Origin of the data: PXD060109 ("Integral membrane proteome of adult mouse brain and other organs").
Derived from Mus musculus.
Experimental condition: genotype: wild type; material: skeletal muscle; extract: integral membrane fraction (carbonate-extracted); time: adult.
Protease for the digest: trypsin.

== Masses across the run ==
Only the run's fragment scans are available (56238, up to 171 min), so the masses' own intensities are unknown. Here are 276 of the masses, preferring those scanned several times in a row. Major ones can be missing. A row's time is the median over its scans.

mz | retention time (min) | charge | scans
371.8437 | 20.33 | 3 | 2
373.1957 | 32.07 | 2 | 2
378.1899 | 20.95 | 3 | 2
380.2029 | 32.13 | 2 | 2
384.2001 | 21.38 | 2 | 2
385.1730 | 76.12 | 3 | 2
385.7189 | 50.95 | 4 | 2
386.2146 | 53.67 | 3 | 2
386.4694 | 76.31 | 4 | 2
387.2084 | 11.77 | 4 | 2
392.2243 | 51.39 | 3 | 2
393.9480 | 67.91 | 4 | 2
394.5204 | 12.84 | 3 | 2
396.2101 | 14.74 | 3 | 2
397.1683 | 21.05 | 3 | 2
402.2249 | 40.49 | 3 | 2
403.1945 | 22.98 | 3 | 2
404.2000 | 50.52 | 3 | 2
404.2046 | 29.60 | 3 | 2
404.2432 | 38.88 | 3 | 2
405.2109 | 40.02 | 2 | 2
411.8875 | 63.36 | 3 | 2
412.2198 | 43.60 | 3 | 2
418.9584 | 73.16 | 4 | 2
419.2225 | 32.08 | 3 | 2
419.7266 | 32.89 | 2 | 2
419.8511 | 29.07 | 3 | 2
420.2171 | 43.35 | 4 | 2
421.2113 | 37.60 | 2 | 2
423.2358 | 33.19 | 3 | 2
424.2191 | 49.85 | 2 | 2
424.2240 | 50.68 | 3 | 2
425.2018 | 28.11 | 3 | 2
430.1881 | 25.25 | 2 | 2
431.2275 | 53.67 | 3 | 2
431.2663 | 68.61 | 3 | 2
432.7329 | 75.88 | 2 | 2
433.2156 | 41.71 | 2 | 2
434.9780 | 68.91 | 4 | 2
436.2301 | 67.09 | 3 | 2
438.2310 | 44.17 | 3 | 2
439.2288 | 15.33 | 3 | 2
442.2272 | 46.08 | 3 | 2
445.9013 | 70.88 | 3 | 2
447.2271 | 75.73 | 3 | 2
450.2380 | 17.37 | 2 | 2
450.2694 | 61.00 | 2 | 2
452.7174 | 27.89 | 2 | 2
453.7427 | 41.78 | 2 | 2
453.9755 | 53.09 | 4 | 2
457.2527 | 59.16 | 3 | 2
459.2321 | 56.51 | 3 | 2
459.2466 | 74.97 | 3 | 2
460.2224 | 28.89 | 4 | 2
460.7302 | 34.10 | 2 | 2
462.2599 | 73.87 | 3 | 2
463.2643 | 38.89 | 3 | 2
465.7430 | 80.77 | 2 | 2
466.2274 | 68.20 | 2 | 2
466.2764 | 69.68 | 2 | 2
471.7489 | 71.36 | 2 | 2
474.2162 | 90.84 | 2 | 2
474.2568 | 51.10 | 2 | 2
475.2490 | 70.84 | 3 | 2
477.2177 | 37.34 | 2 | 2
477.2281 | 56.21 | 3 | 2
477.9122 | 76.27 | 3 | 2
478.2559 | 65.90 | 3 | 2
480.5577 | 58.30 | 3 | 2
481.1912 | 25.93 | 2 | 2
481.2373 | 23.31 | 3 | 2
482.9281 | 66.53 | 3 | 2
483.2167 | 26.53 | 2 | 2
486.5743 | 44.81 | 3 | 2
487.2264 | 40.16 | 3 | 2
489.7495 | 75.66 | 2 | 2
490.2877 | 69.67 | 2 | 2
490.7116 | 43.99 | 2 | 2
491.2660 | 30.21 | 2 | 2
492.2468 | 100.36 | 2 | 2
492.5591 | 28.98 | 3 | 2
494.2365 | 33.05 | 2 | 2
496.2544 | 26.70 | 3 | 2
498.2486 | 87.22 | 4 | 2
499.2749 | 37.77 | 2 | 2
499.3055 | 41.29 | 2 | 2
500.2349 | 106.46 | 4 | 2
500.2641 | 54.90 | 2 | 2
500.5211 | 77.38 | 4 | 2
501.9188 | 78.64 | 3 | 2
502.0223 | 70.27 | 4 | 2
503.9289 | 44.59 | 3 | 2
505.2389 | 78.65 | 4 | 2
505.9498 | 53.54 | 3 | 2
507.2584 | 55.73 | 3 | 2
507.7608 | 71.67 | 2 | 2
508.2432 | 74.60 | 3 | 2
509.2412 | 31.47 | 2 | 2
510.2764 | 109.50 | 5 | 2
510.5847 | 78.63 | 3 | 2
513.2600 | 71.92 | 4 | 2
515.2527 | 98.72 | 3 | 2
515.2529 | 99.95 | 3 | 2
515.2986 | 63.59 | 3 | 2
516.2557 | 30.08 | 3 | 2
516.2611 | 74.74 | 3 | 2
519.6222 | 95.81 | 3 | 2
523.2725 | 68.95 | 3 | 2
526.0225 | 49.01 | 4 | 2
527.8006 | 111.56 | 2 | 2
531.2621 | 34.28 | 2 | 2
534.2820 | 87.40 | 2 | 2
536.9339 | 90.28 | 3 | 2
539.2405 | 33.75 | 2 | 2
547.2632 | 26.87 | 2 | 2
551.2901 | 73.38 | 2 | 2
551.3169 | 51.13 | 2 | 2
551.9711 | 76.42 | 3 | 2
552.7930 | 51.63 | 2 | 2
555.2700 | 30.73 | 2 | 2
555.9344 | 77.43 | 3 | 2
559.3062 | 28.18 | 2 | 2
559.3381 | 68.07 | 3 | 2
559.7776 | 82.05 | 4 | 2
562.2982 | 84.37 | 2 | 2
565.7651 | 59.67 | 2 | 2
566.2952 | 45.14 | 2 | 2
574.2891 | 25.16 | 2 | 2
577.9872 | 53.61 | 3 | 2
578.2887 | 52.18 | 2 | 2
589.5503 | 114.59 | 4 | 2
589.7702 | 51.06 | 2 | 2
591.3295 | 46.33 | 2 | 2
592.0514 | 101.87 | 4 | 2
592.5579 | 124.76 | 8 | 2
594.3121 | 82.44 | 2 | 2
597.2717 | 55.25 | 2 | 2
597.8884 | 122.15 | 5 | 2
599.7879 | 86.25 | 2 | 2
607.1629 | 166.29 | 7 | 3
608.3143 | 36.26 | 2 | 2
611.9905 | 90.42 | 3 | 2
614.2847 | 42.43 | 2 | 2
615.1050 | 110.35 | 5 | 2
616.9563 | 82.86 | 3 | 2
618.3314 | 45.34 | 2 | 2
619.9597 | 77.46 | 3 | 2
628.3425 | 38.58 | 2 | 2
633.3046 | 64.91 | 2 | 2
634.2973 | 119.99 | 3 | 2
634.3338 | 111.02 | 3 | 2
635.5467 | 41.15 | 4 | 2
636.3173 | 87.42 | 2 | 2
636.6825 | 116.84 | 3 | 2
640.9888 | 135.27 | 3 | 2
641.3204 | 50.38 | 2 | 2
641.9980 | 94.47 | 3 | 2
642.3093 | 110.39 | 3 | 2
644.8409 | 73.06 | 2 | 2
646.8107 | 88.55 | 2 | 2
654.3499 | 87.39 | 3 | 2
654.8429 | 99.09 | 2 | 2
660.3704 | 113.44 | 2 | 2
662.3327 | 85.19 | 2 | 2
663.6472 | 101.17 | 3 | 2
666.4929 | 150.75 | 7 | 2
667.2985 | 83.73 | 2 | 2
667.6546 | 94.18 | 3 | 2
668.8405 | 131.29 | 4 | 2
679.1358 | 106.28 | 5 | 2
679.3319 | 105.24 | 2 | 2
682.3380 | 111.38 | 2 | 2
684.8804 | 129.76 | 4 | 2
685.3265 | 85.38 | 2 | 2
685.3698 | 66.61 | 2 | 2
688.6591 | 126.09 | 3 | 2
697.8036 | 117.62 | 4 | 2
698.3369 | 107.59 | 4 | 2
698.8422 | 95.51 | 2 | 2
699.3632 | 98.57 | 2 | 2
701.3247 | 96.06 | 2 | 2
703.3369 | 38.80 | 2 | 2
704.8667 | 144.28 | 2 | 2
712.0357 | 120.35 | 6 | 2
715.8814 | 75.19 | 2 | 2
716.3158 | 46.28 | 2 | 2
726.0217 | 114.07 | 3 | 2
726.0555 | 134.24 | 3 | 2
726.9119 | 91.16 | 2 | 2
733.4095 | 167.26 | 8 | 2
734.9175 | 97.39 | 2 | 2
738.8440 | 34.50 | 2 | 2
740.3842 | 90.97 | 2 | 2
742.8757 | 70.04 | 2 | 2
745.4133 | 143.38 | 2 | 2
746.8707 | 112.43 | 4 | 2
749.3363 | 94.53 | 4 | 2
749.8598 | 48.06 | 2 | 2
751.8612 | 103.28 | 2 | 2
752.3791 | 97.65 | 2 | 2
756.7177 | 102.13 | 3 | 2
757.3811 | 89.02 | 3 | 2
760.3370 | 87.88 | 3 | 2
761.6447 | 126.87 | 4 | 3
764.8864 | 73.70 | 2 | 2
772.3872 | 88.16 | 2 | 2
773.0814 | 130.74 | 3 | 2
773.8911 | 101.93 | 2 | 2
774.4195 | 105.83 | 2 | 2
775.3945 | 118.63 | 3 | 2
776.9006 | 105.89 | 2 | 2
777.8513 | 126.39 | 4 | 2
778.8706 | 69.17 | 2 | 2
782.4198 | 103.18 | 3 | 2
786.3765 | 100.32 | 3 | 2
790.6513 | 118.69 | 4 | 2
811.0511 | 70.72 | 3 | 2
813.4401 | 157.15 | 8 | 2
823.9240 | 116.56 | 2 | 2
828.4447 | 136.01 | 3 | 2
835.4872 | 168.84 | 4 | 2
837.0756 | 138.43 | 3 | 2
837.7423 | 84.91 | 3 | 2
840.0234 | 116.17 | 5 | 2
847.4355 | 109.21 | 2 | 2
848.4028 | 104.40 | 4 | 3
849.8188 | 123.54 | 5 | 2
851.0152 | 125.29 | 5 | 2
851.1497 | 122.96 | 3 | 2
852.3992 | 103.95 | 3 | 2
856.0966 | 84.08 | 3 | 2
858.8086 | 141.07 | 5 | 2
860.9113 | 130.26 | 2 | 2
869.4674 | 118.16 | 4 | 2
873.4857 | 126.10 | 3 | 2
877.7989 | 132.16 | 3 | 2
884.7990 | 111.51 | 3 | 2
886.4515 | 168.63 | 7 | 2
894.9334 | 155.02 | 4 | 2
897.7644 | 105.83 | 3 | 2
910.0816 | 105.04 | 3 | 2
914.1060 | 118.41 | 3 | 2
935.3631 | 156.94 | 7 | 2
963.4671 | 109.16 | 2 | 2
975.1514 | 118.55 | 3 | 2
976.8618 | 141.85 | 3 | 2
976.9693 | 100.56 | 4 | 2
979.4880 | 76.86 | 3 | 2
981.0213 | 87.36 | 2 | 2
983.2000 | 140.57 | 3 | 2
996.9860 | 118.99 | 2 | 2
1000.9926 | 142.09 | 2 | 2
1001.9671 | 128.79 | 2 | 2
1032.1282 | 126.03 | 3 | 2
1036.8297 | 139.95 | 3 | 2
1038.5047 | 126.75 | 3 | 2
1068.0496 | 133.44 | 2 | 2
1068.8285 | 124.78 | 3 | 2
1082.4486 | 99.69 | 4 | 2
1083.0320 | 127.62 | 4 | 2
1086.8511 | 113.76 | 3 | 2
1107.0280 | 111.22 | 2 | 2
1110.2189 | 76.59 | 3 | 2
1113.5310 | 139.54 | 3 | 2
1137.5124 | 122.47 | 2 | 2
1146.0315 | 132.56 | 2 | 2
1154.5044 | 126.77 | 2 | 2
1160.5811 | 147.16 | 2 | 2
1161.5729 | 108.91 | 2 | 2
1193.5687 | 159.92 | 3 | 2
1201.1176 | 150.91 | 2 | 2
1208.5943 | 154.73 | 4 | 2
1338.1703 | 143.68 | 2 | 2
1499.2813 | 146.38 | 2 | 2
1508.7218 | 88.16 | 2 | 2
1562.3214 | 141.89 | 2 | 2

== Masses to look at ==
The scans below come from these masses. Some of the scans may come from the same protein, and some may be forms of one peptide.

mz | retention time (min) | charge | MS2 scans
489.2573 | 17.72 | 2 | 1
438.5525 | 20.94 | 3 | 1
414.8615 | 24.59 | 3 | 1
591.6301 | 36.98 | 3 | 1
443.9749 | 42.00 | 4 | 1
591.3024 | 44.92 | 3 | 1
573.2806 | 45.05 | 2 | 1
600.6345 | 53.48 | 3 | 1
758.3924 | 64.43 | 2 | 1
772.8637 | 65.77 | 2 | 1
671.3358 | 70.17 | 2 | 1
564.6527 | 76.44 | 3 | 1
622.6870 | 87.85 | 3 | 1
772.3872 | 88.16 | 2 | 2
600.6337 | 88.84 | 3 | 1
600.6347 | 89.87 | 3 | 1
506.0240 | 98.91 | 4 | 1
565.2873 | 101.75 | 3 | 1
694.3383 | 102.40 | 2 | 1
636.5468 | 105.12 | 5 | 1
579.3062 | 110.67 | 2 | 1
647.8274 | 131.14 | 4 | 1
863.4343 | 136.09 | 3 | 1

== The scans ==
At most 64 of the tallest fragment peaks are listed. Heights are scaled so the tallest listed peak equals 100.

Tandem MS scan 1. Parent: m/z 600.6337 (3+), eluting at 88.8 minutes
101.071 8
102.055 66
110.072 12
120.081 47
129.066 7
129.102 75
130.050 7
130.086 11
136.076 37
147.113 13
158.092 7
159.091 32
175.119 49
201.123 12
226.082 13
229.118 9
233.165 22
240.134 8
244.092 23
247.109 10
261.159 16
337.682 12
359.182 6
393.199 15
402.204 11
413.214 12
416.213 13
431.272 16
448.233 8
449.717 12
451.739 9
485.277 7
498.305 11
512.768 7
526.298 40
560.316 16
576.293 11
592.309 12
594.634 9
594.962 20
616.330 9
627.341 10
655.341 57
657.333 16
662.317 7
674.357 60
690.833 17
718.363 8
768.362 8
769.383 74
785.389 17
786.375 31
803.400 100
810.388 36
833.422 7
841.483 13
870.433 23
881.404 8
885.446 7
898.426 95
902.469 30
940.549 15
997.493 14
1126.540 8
Ion assignments: 175.119 y1 +R, 431.272 y3 +QK, 560.316 y4 +E, 674.357 y5 +N, 337.682 y5 2+, 803.400 y6 +E, 402.204 y6 2+, 902.469 y7 +V, 451.739 y7 2+, 413.214 b3 +[+27.9949]-VRE, 526.298 b4 +L, 655.341 b5 +E, 769.383 b6 +N, 898.426 b7 +E, 449.717 b7 2+, 997.493 b8 +V, 1126.540 b9 +E, 158.092 y1-NH3, 657.333 y5-NH3, 785.389 y6-H2O, 786.375 y6-NH3, 393.199 y6-H2O 2+, 885.446 y7-NH3, 881.404 b7-NH3, 498.305 a4, 627.341 a5, 870.433 a7, 594.634 precursor-H2O 3+, 594.962 precursor-NH3 3+, 201.123 int. EV-CO, 226.082 int. EN-H2O, 229.118 int. EV, 244.092 int. EN, 101.071 imm(Q), 102.055 imm(E)
Ranking:
1. [+27.9949]-VRELENEVENEQKR (prob. 80%)

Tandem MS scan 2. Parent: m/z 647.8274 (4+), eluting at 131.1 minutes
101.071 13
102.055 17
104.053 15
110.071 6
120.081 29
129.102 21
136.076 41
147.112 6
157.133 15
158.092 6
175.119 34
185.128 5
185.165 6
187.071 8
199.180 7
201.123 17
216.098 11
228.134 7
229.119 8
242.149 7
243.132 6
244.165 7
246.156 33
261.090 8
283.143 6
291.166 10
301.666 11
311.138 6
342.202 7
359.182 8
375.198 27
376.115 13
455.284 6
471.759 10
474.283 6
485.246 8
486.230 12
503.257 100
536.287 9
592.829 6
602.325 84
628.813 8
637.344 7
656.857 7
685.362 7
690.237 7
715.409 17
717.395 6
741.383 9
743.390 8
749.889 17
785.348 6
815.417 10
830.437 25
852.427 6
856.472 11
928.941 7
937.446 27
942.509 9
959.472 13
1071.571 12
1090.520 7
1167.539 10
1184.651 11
Ion assignments: 175.119 y1 +R, 246.156 y2 +A, 375.198 y3 +E, 503.257 y4 +Q, 602.325 y5 +V, 301.666 y5 2+, 715.409 y6 +I, 830.437 y7 +D, 959.472 y8 +E, 1090.520 y9 +M, 129.102 b2 2+ +KK, 743.390 b6, 856.472 b7 +I, 1071.571 b9 +SQ, 536.287 b9 2+, 1184.651 b10 +I, 592.829 b10 2+, 656.857 b11 2+ +Q, 685.362 b12 2+ +G, 749.889 b13 2+ +E, 815.417 b14 2+ +M, 937.446 b16 2+ +ED, 158.092 y1-NH3, 485.246 y4-H2O, 486.230 y4-NH3, 741.383 b13-NH3 2+, 187.071 int. GE, 201.123 int. IS, 216.098 int. SQ, 228.134 int. VQ, 229.119 int. DI, 242.149 int. QI, 243.132 int. LE, 261.090 int. EM, 376.115 int. MED, 101.071 imm(Q), 102.055 imm(E), 104.053 imm(M)
Ranking:
1. KKLET[+27.9949]DISQIQGEMEDIVQEAR (prob. 60%)
2. [+27.9949]-KKLETDISQIQGEMEDIVQEAR (prob. 20%)

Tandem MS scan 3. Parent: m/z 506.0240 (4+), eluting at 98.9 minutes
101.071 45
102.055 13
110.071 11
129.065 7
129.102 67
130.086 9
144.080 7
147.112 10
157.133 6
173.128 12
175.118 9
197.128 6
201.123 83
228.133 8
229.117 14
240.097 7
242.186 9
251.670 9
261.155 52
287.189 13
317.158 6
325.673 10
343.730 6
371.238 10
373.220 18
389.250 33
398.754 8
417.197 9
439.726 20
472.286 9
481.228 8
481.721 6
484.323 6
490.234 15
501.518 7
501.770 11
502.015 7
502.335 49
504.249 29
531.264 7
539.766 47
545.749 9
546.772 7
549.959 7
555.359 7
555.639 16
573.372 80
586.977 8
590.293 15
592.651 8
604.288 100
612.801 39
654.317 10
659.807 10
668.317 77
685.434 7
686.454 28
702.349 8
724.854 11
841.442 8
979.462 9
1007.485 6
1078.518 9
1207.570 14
Ion assignments: 147.112 y1 +K, 261.155 y3 +GG, 389.250 y4 +K, 502.335 y5 +L, 251.670 y5 2+, 573.372 y6 +A, 287.189 y6 2+, 686.454 y7 +L, 343.730 y7 2+, 472.286 y9 2+ +EQ, 555.639 y15 3+, 229.117 b2 +DL, 325.673 b5 2+ +QHR, 439.726 b7 2+ +LD, 1007.485 b8 +E, 504.249 b8 2+, 1078.518 b9 +A, 539.766 b9 2+, 1207.570 b10 +E, 604.288 b10 2+, 668.317 b11 2+ +Q, 724.854 b12 2+ +L, 129.102 y1-H2O, 130.086 y1-NH3, 371.238 y4-H2O, 317.158 b5-NH3 2+, 659.807 b11-NH3 2+, 201.123 a2, 501.518 precursor-H2O 4+, 501.770 precursor-NH3 4+, 242.186 int. LK, 101.071 imm(Q), 102.055 imm(E), 110.071 imm(H)
Ranking:
1. DLQHRLDEAEQLALKGGK (prob. 50%)
2. DLQHRLDEAEQIALKGGK (prob. 50%)

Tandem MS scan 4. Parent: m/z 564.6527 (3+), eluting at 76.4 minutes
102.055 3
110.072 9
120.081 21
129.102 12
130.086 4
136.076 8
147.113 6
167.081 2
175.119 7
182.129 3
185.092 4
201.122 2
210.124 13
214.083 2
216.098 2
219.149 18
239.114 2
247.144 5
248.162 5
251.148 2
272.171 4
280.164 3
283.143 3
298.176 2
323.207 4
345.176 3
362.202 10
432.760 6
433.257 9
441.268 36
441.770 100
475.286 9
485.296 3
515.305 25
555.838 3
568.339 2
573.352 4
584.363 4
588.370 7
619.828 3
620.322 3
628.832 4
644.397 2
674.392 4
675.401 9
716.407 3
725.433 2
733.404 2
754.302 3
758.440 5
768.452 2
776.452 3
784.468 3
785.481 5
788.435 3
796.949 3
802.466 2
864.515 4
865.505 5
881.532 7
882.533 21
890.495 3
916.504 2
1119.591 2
Ion assignments: no ion series assigned
Ranking: no peptide assigned

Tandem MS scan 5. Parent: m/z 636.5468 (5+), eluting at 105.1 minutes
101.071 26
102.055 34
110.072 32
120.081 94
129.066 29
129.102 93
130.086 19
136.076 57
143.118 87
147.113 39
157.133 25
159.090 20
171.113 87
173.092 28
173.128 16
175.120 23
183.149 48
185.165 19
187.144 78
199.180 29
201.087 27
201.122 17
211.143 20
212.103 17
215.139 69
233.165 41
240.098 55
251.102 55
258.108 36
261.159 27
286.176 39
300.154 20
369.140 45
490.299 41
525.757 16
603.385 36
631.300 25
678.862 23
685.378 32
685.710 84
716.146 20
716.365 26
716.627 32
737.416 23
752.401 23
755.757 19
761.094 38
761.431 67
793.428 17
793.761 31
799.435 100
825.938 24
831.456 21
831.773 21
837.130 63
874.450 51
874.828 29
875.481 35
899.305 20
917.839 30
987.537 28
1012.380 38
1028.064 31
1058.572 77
Ion assignments: 147.113 y1 +K, 490.299 y4 +NTK, 603.385 y5 +I, 737.416 y19 3+, 761.094 y20 3+ +A, 799.435 y21 3+ +D, 837.130 y22 3+ +L, 874.828 y23 3+ +L, 917.839 y24 3+ +E, 171.113 b2 +VA, 300.154 b3 +E, 129.102 y1-H2O, 130.086 y1-NH3, 143.118 a2, 101.071 imm(Q), 102.055 imm(E), 110.072 imm(H), 761.431 y20 3+ isotope
Ranking:
1. VAEQELLDASERVQLLHTQNTSLINTKK (prob. 90%)

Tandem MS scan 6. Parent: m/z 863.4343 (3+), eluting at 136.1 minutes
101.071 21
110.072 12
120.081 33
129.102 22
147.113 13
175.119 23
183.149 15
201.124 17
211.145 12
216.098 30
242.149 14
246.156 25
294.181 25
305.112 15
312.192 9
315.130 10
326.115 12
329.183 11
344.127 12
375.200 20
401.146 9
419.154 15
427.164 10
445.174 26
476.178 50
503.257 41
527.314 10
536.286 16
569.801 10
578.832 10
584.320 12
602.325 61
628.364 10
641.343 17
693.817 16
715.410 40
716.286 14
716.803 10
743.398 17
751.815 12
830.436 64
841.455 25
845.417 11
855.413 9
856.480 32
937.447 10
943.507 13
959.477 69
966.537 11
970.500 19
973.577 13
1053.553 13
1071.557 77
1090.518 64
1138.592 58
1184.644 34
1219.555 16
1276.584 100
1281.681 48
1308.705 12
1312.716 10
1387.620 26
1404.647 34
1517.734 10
Ion assignments: 175.119 y1 +R, 246.156 y2 +A, 375.200 y3 +E, 503.257 y4 +Q, 602.325 y5 +V, 715.410 y6 +I, 830.436 y7 +D, 959.477 y8 +E, 1090.518 y9 +M, 1219.555 y10 +E, 1276.584 y11 +G, 1404.647 y12 +Q, 1517.734 y13 +I, 527.314 b4, 628.364 b5 +T, 743.398 b6 +D, 856.480 b7 +I, 943.507 b8 +S, 1071.557 b9 +Q, 536.286 b9 2+, 1184.644 b10 +I, 1312.716 b11 +Q, 937.447 b16 2+, 584.320 y5-H2O, 1387.620 y12-NH3, 693.817 y12-H2O 2+, 1053.553 b9-H2O, 201.124 int. IS, 216.098 int. SQ, 242.149 int. QI, 315.130 int. QGE, 329.183 int. ISQ, 101.071 imm(Q)
Ranking:
1. KK[+27.9949]LETDISQIQGEMEDIVQEAR (prob. 85%)

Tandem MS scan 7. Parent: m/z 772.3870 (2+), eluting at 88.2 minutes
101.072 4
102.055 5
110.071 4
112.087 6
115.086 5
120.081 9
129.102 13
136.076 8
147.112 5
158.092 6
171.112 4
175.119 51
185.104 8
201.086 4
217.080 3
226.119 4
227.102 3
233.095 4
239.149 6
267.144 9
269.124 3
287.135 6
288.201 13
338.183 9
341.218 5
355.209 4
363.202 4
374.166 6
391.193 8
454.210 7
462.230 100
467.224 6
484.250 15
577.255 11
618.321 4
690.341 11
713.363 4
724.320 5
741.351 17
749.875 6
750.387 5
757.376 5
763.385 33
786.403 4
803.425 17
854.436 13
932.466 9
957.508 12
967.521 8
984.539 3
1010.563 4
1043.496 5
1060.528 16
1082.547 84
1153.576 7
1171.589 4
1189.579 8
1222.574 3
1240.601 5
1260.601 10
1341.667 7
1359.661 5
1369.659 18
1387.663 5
Ion assignments: 175.119 y1 +R, 391.193 y3 +SE, 462.230 y4 +A, 577.255 y5 +D, 690.341 y6 +L, 803.425 y7 +L, 932.466 y8 +E, 1060.528 y9 +Q, 1189.579 y10 +E, 1260.601 y11 +A, 1359.661 y12 +V, 185.104 b1 +[+27.9949]-R, 355.209 b3 +VA, 484.250 b4 +E, 741.351 b6 +QE, 854.436 b7 +L, 967.521 b8 +L, 1082.547 b9 +D, 1153.576 b10 +A, 1369.659 b12 +SE, 158.092 y1-NH3, 287.135 y2-NH3, 374.166 y3-NH3, 786.403 y7-NH3, 1043.496 y9-NH3, 1341.667 y12-H2O, 267.144 b2-NH3, 338.183 b3-NH3, 467.224 b4-NH3, 724.320 b6-NH3, 763.385 precursor-H2O 2+, 171.112 int. VA, 201.086 int. AE, 217.080 int. SE, 101.072 imm(Q), 102.055 imm(E), 112.087 imm(R-NH3)
Ranking:
1. [+27.9949]-RVAEQELLDASER (prob. 90%)

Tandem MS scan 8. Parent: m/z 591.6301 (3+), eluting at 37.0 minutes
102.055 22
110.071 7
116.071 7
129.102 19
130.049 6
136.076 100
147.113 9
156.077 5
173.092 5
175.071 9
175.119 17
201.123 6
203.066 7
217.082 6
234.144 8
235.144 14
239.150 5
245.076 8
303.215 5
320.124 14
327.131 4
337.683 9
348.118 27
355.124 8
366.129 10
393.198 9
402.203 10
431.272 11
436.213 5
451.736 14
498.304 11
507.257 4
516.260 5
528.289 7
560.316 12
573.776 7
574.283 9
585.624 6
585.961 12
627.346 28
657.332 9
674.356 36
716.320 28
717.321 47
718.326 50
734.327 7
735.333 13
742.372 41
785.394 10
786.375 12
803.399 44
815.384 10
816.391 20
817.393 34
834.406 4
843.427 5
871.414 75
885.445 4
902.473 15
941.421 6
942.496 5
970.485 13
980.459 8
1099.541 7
Ion assignments: 175.119 y1 +R, 303.215 y2 +K, 431.272 y3 +Q, 560.316 y4 +E, 674.356 y5 +N, 337.683 y5 2+, 803.399 y6 +E, 402.203 y6 2+, 902.473 y7 +V, 451.736 y7 2+, 516.260 y8 2+ +E, 573.776 y9 2+ +N[+0.9840], 498.304 b4, 627.346 b5 +E, 742.372 b6 +N[+0.9840], 871.414 b7 +E, 436.213 b7 2+, 970.485 b8 +V, 657.332 y5-NH3, 785.394 y6-H2O, 786.375 y6-NH3, 393.198 y6-H2O 2+, 885.445 y7-NH3, 507.257 y8-H2O 2+, 239.150 b2-NH3, 942.496 a8, 585.624 precursor-H2O 3+, 585.961 precursor-NH3 3+, 217.082 int. EN[+0.9840]-CO, 245.076 int. EN[+0.9840], 102.055 imm(E), 574.283 y9 2+ isotope
Ranking:
1. VRELEN[+0.9840]EVENEQKR (prob. 99%)

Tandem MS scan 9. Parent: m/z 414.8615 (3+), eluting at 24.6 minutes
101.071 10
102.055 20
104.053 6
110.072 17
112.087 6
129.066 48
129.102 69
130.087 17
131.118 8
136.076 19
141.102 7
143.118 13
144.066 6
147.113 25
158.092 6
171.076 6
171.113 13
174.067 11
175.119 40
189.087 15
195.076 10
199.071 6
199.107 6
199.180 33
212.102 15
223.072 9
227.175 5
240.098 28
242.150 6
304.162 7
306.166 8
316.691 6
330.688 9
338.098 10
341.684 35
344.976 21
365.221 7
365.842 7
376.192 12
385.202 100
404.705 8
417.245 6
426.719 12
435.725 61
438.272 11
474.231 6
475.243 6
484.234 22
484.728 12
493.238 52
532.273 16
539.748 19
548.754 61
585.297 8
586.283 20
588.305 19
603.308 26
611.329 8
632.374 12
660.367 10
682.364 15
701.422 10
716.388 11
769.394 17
Ion assignments: 175.119 y1 +R, 304.162 y2 +E, 417.245 y3 +L, 611.329 y4 +H[+57.0215], 306.166 y4 2+, 682.364 y5 +A, 341.684 y5 2+, 769.394 y6 +S, 385.202 y6 2+, 435.725 y7 2+ +T, 493.238 y8 2+ +D, 158.092 y1-NH3, 376.192 y6-H2O 2+, 426.719 y7-H2O 2+, 484.234 y8-H2O 2+, 484.728 y8-NH3 2+, 548.754 y9-NH3 2+, 240.098 b2-H2O, 102.055 a1, 171.076 int. TS-H2O, 189.087 int. TS, 101.071 imm(Q), 110.072 imm(H), 112.087 imm(R-NH3)
Ranking:
1. EQDTSAH[+57.0215]LER (prob. 90%)

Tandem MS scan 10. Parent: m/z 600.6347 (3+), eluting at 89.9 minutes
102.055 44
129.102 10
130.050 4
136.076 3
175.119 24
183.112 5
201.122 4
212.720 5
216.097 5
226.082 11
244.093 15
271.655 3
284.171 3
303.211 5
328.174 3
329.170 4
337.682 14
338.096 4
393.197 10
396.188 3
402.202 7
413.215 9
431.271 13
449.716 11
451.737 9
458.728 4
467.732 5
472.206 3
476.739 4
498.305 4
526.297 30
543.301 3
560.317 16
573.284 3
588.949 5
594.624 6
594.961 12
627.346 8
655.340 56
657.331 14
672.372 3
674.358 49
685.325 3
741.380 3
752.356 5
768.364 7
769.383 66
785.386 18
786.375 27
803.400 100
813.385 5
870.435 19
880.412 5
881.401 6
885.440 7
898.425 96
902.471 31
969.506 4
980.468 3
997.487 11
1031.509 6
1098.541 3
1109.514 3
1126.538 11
Compared with scan 8, the neutral mass is about 27.01 Da heavier. The peaks in common include scan 8's y3, y4, y5, y5 2+, y6, y6 2+, y7 and y7 2+. Moved by the same mass, divided by the ion's charge: that scan's b6 to 769.383, b7 to 898.425, b7 2+ to 449.716, b8 to 997.487.
Ion assignments: 175.119 y1 +R, 303.211 y2 +K, 431.271 y3 +Q, 560.317 y4 +E, 674.358 y5 +N, 337.682 y5 2+, 803.400 y6 +E, 402.202 y6 2+, 902.471 y7 +V, 451.737 y7 2+, 1031.509 y8 +E, 573.284 y9 2+ +N, 284.171 b2 +[+27.9949]-VR, 413.215 b3 +E, 526.297 b4 +L, 655.340 b5 +E, 328.174 b5 2+, 769.383 b6 +N, 898.425 b7 +E, 449.716 b7 2+, 997.487 b8 +V, 1126.538 b9 +E, 813.385 b13 2+, 271.655 y4-H2O 2+, 657.331 y5-NH3, 329.170 y5-NH3 2+, 785.386 y6-H2O, 786.375 y6-NH3, 393.197 y6-H2O 2+, 885.440 y7-NH3, 396.188 b3-NH3, 752.356 b6-NH3, 880.412 b7-H2O, 881.401 b7-NH3, 980.468 b8-NH3, 1109.514 b9-NH3, 498.305 a4, 627.346 a5, 870.435 a7, 1098.541 a9, 594.624 precursor-H2O 3+, 594.961 precursor-NH3 3+, 216.097 int. EN-CO, 226.082 int. EN-H2O, 244.093 int. EN, 472.206 int. ENEV, 102.055 imm(E)
Ranking:
1. [+27.9949]-VRELENEVENEQKR (prob. 90%)

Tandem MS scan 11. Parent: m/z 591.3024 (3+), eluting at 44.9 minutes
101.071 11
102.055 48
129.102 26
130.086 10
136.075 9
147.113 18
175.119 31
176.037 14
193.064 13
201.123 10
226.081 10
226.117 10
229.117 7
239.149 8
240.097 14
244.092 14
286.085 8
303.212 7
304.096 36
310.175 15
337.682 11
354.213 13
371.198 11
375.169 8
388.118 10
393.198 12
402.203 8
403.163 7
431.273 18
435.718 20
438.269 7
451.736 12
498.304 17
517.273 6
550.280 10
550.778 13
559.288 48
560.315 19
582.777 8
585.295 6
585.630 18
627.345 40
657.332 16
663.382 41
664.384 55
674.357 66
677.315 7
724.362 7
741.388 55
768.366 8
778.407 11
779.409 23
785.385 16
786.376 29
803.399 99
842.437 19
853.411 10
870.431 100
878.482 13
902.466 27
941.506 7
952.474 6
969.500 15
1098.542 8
Against scan 8, this peptide measures about 0.98 Da lighter. Recurring here: that scan's y3, y4, y5, y5 2+, y6, y6 2+, y7 and y7 2+. Shifted by that mass, divided by the ion's charge: scan 8's b6 to 741.388, b7 to 870.431, b7 2+ to 435.718, b8 to 969.500.
Ion assignments: 175.119 y1 +R, 303.212 y2 +K, 431.273 y3 +Q, 560.315 y4 +E, 674.357 y5 +N, 337.682 y5 2+, 803.399 y6 +E, 402.203 y6 2+, 902.466 y7 +V, 451.736 y7 2+, 498.304 b4, 627.345 b5 +E, 741.388 b6 +N, 371.198 b6 2+, 870.431 b7 +E, 435.718 b7 2+, 969.500 b8 +V, 1098.542 b9 +E, 657.332 y5-NH3, 785.385 y6-H2O, 786.376 y6-NH3, 393.198 y6-H2O 2+, 239.149 b2-NH3, 724.362 b6-NH3, 853.411 b7-NH3, 952.474 b8-NH3, 842.437 a7, 941.506 a8, 585.295 precursor-H2O 3+, 585.630 precursor-NH3 3+, 201.123 int. EV-CO, 226.081 int. EN-H2O, 229.117 int. EV, 244.092 int. EN, 101.071 imm(Q), 102.055 imm(E)
Ranking:
1. VRELENEVENEQKR (prob. 99%)

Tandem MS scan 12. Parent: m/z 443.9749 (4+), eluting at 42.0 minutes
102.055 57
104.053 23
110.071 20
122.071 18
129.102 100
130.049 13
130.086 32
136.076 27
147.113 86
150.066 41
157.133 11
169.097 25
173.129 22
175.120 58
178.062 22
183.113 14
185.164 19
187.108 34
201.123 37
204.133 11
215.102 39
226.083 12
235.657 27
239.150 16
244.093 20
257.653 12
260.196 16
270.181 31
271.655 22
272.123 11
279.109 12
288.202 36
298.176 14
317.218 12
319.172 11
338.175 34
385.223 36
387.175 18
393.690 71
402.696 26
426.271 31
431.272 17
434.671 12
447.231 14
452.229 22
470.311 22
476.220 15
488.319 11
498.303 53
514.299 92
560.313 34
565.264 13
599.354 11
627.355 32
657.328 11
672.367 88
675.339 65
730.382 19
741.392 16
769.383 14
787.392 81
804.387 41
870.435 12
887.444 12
The same neutral mass as scan 8, at another charge, but 5 min later. A modification may sit on another residue here, which would move the fragments between the two sites. Shared peaks include scan 8's b4, b5, y1, y3 and y4.
Ion assignments: 175.120 y1 +R, 431.272 y3 +QK, 560.313 y4 +E, 675.339 y5 +N[+0.9840], 338.175 y5 2+, 804.387 y6 +E, 402.696 y6 2+, 452.229 y7 2+ +V, 385.223 b3 +VRE, 498.303 b4 +L, 627.355 b5 +E, 741.392 b6 +N, 870.435 b7 +E, 271.655 y4-H2O 2+, 657.328 y5-H2O, 393.690 y6-H2O 2+, 565.264 y9-NH3 2+, 239.150 b2-NH3, 470.311 a4, 599.354 a5, 102.055 imm(E)
Ranking:
1. VRELENEVEN[+0.9840]EQKR (prob. 99%)

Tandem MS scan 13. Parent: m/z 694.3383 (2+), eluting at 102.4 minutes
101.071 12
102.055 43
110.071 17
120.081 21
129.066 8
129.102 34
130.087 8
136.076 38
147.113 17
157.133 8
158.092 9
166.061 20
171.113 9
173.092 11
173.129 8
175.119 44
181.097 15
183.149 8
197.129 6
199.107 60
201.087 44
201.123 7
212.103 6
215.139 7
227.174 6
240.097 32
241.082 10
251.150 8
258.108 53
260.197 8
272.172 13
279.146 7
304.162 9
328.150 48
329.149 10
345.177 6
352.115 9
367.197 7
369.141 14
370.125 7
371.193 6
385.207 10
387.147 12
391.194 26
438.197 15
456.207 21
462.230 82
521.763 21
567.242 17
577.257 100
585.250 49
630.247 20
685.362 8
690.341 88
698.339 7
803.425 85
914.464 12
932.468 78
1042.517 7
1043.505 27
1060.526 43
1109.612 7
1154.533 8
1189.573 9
Compared with scan 7, this peptide measures about 156.10 Da lighter. Shared peaks include that scan's y3, y4, y5, y6, y7, y8, y9 and y10. Moved by the same mass: scan 7's b3 to 199.107 (b2 here), b4 to 328.150 (b3 here), b6 to 585.250 (b5 here), b7 to 698.339 (b6 here).
Ion assignments: 175.119 y1 +R, 304.162 y2 +E, 391.194 y3 +S, 462.230 y4 +A, 577.257 y5 +D, 690.341 y6 +L, 803.425 y7 +L, 932.468 y8 +E, 1060.526 y9 +Q, 1189.573 y10 +E, 199.107 b2 +[+27.9949]-VA, 328.150 b3 +E, 456.207 b4 +Q, 585.250 b5 +E, 698.339 b6 +L, 158.092 y1-NH3, 914.464 y8-H2O, 1042.517 y9-H2O, 1043.505 y9-NH3, 521.763 y9-H2O 2+, 181.097 b2-H2O, 438.197 b4-H2O, 567.242 b5-H2O, 171.113 a2, 173.092 int. AE-CO, 201.087 int. AE, 227.174 int. LL, 240.097 int. EQ-H2O, 258.108 int. EQ, 371.193 int. QEL, 101.071 imm(Q), 102.055 imm(E)
Ranking:
1. [+27.9949]-VAEQELLDASER (prob. 85%)

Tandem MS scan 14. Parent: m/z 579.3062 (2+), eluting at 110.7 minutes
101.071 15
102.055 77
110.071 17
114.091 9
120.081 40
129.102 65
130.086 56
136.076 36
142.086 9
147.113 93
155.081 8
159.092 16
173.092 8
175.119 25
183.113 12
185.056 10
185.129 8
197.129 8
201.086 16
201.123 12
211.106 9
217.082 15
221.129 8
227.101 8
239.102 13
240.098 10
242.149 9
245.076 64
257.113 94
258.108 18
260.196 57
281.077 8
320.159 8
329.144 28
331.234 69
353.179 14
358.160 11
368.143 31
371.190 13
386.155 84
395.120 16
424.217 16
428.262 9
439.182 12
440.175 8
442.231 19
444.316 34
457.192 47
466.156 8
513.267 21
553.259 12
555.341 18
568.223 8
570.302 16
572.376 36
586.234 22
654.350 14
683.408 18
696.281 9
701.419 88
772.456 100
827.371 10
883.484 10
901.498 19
Ion assignments: 147.113 y1 +K, 260.196 y2 +L, 331.234 y3 +A, 444.316 y4 +L, 572.376 y5 +Q, 701.419 y6 +E, 772.456 y7 +A, 901.498 y8 +E, 142.086 b1 +[+27.9949]-L, 257.113 b2 +D, 386.155 b3 +E, 457.192 b4 +A, 586.234 b5 +E, 827.371 b7 +QL, 129.102 y1-H2O, 130.086 y1-NH3, 683.408 y6-H2O, 883.484 y8-H2O, 239.102 b2-H2O, 368.143 b3-H2O, 439.182 b4-H2O, 568.223 b5-H2O, 696.281 b6-H2O, 114.091 a1, 358.160 a3, 570.302 precursor-H2O 2+, 173.092 int. EA-CO, 185.129 int. LA, 201.086 int. EA, 217.082 int. DE-CO, 240.098 int. EQ-H2O, 242.149 int. QL, 245.076 int. DE, 258.108 int. EQ, 329.144 int. AEQ, 353.179 int. EQL-H2O, 371.190 int. EQL, 442.231 int. AEQL, 101.071 imm(Q), 102.055 imm(E)
Ranking:
1. [+27.9949]-LDEAEQLALK (prob. 45%)
2. [+27.9949]-LDEAEQIALK (prob. 45%)

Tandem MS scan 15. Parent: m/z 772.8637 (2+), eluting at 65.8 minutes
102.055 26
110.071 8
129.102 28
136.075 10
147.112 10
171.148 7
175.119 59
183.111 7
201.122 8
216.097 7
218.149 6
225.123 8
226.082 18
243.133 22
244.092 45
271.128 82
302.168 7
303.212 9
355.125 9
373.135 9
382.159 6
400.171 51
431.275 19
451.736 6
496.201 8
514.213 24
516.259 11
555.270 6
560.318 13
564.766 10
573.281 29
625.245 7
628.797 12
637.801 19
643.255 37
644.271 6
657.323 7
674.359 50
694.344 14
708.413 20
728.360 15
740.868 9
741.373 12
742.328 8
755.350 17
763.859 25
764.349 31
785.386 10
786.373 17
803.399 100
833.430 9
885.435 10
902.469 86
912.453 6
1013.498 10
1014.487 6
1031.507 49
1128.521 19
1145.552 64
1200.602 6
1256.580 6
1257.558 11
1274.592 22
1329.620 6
Compared with scan 10, the neutral mass is about 255.17 Da lighter. Shared peaks include that scan's y3, y4, y5, y6, y7, y7 2+, y8 and y9 2+. Shifted by that mass: that scan's b4 to 271.128 (b2 here), b5 to 400.171 (b3 here), b6 to 514.213 (b4 here), b7 to 643.255 (b5 here), b8 to 742.328 (b6 here).
Ion assignments: 175.119 y1 +R, 303.212 y2 +K, 431.275 y3 +Q, 560.318 y4 +E, 674.359 y5 +N, 803.399 y6 +E, 902.469 y7 +V, 451.736 y7 2+, 1031.507 y8 +E, 516.259 y8 2+, 1145.552 y9 +N, 573.281 y9 2+, 1274.592 y10 +E, 637.801 y10 2+, 694.344 y11 2+ +L, 271.128 b2 +[+27.9949]-EL, 400.171 b3 +E, 514.213 b4 +N, 643.255 b5 +E, 742.328 b6 +V, 785.386 y6-H2O, 786.373 y6-NH3, 885.435 y7-NH3, 1013.498 y8-H2O, 1014.487 y8-NH3, 1128.521 y9-NH3, 564.766 y9-NH3 2+, 1256.580 y10-H2O, 1257.558 y10-NH3, 628.797 y10-H2O 2+, 382.159 b3-H2O, 496.201 b4-H2O, 625.245 b5-H2O, 243.133 a2, 763.859 precursor-H2O 2+, 764.349 precursor-NH3 2+, 216.097 int. EN-CO, 226.082 int. EN-H2O, 244.092 int. EN, 355.125 int. ENE-H2O, 373.135 int. ENE, 102.055 imm(E)
Ranking:
1. [+27.9949]-ELENEVENEQKR (prob. 90%)

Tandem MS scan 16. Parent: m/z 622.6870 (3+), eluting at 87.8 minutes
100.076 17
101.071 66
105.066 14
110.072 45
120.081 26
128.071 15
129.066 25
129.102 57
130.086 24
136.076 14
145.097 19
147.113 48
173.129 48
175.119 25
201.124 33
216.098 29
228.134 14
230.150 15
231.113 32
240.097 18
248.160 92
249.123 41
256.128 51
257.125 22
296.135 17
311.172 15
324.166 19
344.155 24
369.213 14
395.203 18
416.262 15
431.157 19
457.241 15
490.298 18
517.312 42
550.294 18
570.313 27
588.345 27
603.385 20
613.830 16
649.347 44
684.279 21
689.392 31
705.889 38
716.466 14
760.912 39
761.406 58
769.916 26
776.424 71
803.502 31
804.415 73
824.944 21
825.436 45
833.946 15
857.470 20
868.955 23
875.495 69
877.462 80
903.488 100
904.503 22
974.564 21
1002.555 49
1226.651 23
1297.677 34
Ion assignments: 147.113 y1 +K, 490.298 y4 +NTK, 603.385 y5 +I, 716.466 y6 +L, 803.502 y7 +S, 128.071 b1 +[+27.9949]-V, 256.128 b2 +Q, 369.213 b3 +L, 129.102 y1-H2O, 130.086 y1-NH3, 100.076 a1, 228.134 a2, 101.071 imm(Q), 110.072 imm(H)
Ranking:
1. [+27.9949]-VQLLHTQNTSLINTKK (prob. 40%)

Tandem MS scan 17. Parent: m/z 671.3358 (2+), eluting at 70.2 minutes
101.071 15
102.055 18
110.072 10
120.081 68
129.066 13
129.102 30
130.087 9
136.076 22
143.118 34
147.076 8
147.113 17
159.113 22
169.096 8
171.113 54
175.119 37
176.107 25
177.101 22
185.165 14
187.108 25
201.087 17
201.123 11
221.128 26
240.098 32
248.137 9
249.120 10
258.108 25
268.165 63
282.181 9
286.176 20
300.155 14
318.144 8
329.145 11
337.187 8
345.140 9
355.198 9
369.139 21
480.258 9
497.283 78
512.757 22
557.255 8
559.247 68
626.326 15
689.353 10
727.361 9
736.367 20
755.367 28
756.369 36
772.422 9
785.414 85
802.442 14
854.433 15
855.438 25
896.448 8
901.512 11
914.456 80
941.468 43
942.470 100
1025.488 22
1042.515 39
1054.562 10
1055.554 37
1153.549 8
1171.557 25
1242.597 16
Ion assignments: 175.119 y1 +R, 559.247 y5, 785.414 y7 +LL, 914.456 y8 +E, 1042.515 y9 +Q, 1171.557 y10 +E, 1242.597 y11 +A, 171.113 b2 +VA, 300.155 b3 +E, 557.255 b5 +QE, 896.448 y8-H2O, 1025.488 y9-NH3, 512.757 y9-H2O 2+, 1153.549 y10-H2O, 143.118 a2, 329.145 int. AEQ, 101.071 imm(Q), 102.055 imm(E)
Ranking:
1. VAEQELLD[-18.0106]ASER (prob. 55%)
2. VAEQELLDAS[-18.0106]ER (prob. 20%)
3. VAEQELLDASE[-18.0106]R (prob. 15%)

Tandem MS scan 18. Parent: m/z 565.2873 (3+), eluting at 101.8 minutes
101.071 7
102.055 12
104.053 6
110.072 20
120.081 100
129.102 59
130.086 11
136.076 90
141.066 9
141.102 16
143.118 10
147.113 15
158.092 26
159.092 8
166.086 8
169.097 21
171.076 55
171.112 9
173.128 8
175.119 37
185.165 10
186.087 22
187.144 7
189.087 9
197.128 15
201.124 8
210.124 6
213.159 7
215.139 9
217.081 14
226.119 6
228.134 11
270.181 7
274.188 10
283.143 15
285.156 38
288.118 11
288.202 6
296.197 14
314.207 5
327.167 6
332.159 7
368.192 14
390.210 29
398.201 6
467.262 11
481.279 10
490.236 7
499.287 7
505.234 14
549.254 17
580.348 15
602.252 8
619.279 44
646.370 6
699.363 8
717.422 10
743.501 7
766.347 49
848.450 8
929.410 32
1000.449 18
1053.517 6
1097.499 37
Ion assignments: 147.113 y1 +K, 646.370 y5, 717.422 y6 +A, 848.450 y7 +M, 228.134 b2 +K[+27.9949]A, 171.112 b3 2+ +I, 699.363 b7, 130.086 y1-NH3, 210.124 b2-H2O, 129.102 a1, 102.055 imm(E), 104.053 imm(M)
Ranking:
1. K[+27.9949]AITDAAM[+15.9949]MAEELKK (prob. 25%)

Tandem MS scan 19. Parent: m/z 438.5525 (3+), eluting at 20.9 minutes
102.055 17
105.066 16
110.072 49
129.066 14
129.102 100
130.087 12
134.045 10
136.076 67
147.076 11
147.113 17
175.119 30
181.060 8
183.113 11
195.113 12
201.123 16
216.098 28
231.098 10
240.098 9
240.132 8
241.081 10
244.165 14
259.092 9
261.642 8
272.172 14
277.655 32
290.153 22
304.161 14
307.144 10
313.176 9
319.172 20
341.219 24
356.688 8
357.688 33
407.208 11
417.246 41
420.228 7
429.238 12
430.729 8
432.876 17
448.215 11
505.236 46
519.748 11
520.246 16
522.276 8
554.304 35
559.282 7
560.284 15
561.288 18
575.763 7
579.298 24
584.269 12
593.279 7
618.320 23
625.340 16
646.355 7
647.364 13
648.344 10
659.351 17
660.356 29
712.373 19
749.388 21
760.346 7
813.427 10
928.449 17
Against scan 9, the neutral mass is about 71.07 Da heavier. Recurring here: scan 9's y1, y2 and y3.
Ion assignments: 175.119 y1 +R, 304.161 y2 +E, 417.246 y3 +L, 554.304 y4 +H, 277.655 y4 2+, 625.340 y5 +A, 313.176 y5 2+, 712.373 y6 +S, 356.688 y6 2+, 813.427 y7 +T, 928.449 y8 +D, 593.279 y10 2+ +EQ, 760.346 b7, 519.748 y9-H2O 2+, 520.246 y9-NH3 2+, 240.132 b2-H2O, 584.269 b5-H2O, 432.876 precursor-NH3 3+, 102.055 imm(E), 110.072 imm(H)
Ranking:
1. KEQDTSAHLER (prob. 99%)
Probably co-isolated: EELGEGSR [z=2] - 259.092 b2, 319.172 y3, 448.215 y4, 505.236 y5, 618.320 y6

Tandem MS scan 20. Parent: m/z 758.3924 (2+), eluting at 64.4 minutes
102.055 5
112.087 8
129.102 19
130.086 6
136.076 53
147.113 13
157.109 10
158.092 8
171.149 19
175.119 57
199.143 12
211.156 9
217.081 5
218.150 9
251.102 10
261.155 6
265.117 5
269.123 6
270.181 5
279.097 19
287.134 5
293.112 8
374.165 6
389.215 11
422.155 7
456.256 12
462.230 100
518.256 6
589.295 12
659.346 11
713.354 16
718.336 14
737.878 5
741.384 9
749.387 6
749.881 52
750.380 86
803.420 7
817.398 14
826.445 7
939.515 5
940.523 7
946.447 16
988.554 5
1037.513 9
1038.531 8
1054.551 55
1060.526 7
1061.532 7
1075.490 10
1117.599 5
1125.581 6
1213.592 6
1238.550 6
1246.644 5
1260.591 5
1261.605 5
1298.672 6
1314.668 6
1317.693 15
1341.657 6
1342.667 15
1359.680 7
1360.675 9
Relative to scan 7, this peptide measures about 27.99 Da lighter. Recurring here: that scan's y1, y4, y7, y9, y11 and y12. Moved by the same mass: that scan's b4 to 456.256, b6 to 713.354, b7 to 826.445, b8 to 939.515, b9 to 1054.551.
Ion assignments: 175.119 y1 +R, 462.230 y4 +ASE, 803.420 y7 +LLD, 1060.526 y9 +QE, 1260.591 y11 +AE, 1359.680 y12 +V, 456.256 b4, 713.354 b6 +QE, 826.445 b7 +L, 939.515 b8 +L, 1054.551 b9 +D, 1125.581 b10 +A, 1341.657 b12 +SE, 157.109 y1-H2O, 158.092 y1-NH3, 287.134 y2-NH3, 374.165 y3-NH3, 1342.667 y12-NH3, 1037.513 b9-NH3, 749.387 precursor-H2O 2+, 749.881 precursor-NH3 2+, 217.081 int. SE, 102.055 imm(E), 112.087 imm(R-NH3), 750.380 precursor-NH3 2+ isotope, 1061.532 y9 isotope, 1261.605 y11 isotope, 1360.675 y12 isotope
Ranking:
1. RVAEQELLDASER (prob. 99%)
Probably co-isolated: YDYEEVEAEGANK [z=2] - 147.113 y1, 261.155 y2, 279.097 b2, 389.215 y4, 518.256 y5, 589.295 y6, 718.336 y7, 817.398 y8, 946.447 y9, 1075.490 y10, 1238.550 y11

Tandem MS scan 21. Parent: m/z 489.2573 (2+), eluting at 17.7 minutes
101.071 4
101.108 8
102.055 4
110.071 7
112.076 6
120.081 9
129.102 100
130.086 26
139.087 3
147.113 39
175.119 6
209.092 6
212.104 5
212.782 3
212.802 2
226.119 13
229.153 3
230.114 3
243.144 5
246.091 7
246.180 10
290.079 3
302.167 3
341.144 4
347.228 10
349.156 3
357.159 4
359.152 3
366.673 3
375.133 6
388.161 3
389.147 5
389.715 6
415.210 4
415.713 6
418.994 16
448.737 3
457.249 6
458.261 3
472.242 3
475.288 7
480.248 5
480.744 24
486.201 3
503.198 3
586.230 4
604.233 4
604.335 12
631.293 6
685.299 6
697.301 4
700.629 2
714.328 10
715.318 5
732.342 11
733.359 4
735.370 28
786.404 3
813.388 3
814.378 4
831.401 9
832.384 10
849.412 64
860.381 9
Ion assignments: 147.113 y1 +K, 246.180 y2 +V, 347.228 y3 +T, 475.288 y4 +Q, 604.335 y5 +E, 735.370 y6 +M, 849.412 y7 +N, 243.144 b2 +KN, 631.293 b5 +MEQ, 732.342 b6 +T, 366.673 b6 2+, 831.401 b7 +V, 129.102 y1-H2O, 130.086 y1-NH3, 229.153 y2-NH3, 458.261 y4-NH3, 832.384 y7-NH3, 226.119 b2-NH3, 357.159 b3-NH3, 486.201 b4-NH3, 714.328 b6-H2O, 715.318 b6-NH3, 813.388 b7-H2O, 814.378 b7-NH3, 101.108 a1, 480.248 precursor-H2O 2+, 480.744 precursor-NH3 2+, 212.104 int. QT-H2O, 230.114 int. QT, 246.091 int. NM, 375.133 int. NME, 389.147 int. MEQ, 101.071 imm(Q), 102.055 imm(E)
Ranking:
1. KNMEQTVK (prob. 99%)

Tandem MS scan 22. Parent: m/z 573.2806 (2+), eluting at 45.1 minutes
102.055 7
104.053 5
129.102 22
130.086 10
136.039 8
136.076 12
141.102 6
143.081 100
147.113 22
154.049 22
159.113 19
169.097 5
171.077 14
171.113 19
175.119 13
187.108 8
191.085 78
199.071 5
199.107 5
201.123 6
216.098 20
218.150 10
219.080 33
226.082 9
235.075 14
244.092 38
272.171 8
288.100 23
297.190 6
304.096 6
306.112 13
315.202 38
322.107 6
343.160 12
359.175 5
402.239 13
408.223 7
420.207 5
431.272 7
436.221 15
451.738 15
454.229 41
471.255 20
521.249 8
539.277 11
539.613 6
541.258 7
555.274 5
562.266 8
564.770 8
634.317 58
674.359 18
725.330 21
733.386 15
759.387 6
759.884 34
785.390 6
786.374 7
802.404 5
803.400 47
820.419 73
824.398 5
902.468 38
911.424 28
Relative to scan 11, this peptide measures about 626.34 Da lighter. The peaks in common include scan 11's y1, y3, y5, y6, y7 and y7 2+. Moved by the same mass: scan 11's b7 to 244.092 (b2 here), b8 to 343.160 (b3 here).
Ion assignments: 175.119 y1 +R, 431.272 y3 +QK, 674.359 y5 +NE, 803.400 y6 +E, 902.468 y7 +V, 451.738 y7 2+, 244.092 b2 +NE, 343.160 b3 +V, 785.390 y6-H2O, 786.374 y6-NH3, 226.082 b2-H2O, 216.098 a2, 564.770 precursor-NH3 2+, 102.055 imm(E)
Ranking:
1. NEVENEQKR (prob. 99%)

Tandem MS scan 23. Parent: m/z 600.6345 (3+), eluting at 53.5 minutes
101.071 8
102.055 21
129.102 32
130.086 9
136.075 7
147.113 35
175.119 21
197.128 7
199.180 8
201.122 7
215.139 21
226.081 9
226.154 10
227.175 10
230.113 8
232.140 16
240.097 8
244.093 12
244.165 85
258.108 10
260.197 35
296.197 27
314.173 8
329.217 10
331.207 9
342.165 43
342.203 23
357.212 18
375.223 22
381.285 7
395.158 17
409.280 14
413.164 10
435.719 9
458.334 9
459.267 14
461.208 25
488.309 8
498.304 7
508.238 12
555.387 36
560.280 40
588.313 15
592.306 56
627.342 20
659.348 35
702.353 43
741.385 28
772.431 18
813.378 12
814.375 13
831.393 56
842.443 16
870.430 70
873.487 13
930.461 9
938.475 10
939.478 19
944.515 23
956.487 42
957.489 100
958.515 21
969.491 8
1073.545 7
Against scan 11, this peptide measures about 28.00 Da heavier. The peaks in common include that scan's b4, b5, b6, b7, b7 2+, b8 and y1. Moved by the same mass: that scan's y2 to 331.207, y3 to 459.267, y4 to 588.313, y5 to 702.353, y6 to 831.393.
Ion assignments: 175.119 y1 +R, 331.207 y2 +K[+27.9949], 459.267 y3 +Q, 588.313 y4 +E, 702.353 y5 +N, 831.393 y6 +E, 930.461 y7 +V, 498.304 b4, 627.342 b5 +E, 314.173 b5 2+, 741.385 b6 +N, 870.430 b7 +E, 435.719 b7 2+, 969.491 b8 +V, 813.378 b13 2+, 814.375 y6-NH3, 101.071 imm(Q), 102.055 imm(E)
Ranking:
1. VRELENEVENEQK[+27.9949]R (prob. 90%)

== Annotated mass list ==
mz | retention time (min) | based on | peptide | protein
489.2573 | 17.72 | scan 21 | KNMEQTVK | Myh4 (or a close relative)
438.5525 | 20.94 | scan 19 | KEQDTSAHLER | Myh4 (or a close relative)
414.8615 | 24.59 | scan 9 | EQDTSAH[+57.0215]LER | Myh4 (or a close relative)
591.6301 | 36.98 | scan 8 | VRELEN[+0.9840]EVENEQKR | Myh4
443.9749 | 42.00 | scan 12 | VRELENEVEN[+0.9840]EQKR | Myh4
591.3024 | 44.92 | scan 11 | VRELENEVENEQKR | Myh4
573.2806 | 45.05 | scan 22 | NEVENEQKR | Myh4
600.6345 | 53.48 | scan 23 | VRELENEVENEQK[+27.9949]R | Myh4
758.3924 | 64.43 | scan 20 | RVAEQELLDASER | Myh4
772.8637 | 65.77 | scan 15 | [+27.9949]-ELENEVENEQKR | Myh4
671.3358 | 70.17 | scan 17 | VAEQELLD[-18.0106]ASER (site uncertain) | Myh4
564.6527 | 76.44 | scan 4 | unknown | -
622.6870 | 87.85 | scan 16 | [+27.9949]-VQLLHTQNTSLINTKK (only a guess) | Myh4 (or a close relative), if the peptide is right
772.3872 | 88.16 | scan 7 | [+27.9949]-RVAEQELLDASER | Myh4
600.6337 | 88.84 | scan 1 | [+27.9949]-VRELENEVENEQKR (uncertain) | Myh4, if the peptide is right
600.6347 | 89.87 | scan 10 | [+27.9949]-VRELENEVENEQKR | Myh4
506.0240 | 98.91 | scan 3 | DLQHRLDEAEQLALKGGK (I or L uncertain) | Myh4 (or a close relative)
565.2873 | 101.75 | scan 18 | K[+27.9949]AITDAAM[+15.9949]MAEELKK (only a guess) | Myh4 (or a close relative), if the peptide is right
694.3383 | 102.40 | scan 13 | [+27.9949]-VAEQELLDASER | Myh4
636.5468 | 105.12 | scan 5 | VAEQELLDASERVQLLHTQNTSLINTKK | Myh4
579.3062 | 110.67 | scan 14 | [+27.9949]-LDEAEQLALK (I or L uncertain) | Myh4 (or a close relative)
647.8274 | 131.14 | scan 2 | KKLET[+27.9949]DISQIQGEMEDIVQEAR (uncertain) | Myh4 (or a close relative), if the peptide is right
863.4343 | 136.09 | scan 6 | KK[+27.9949]LETDISQIQGEMEDIVQEAR | Myh4 (or a close relative)

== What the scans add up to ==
- Scans 3, 5, 6, 7, 8, 9, 10, 11, 12, 13, 14, 15, 17, 19, 20, 21, 22 and 23: 12 peptides of Myosin-4 (Myh4, Q5SX39). These scans cover residues 1704-1753, 1775-1785, 1788-1813 and 1823-1836 of its 1939 residues. 6 of the peptides could also come from a close relative. Scans 1, 2, 16 and 18 may belong here too.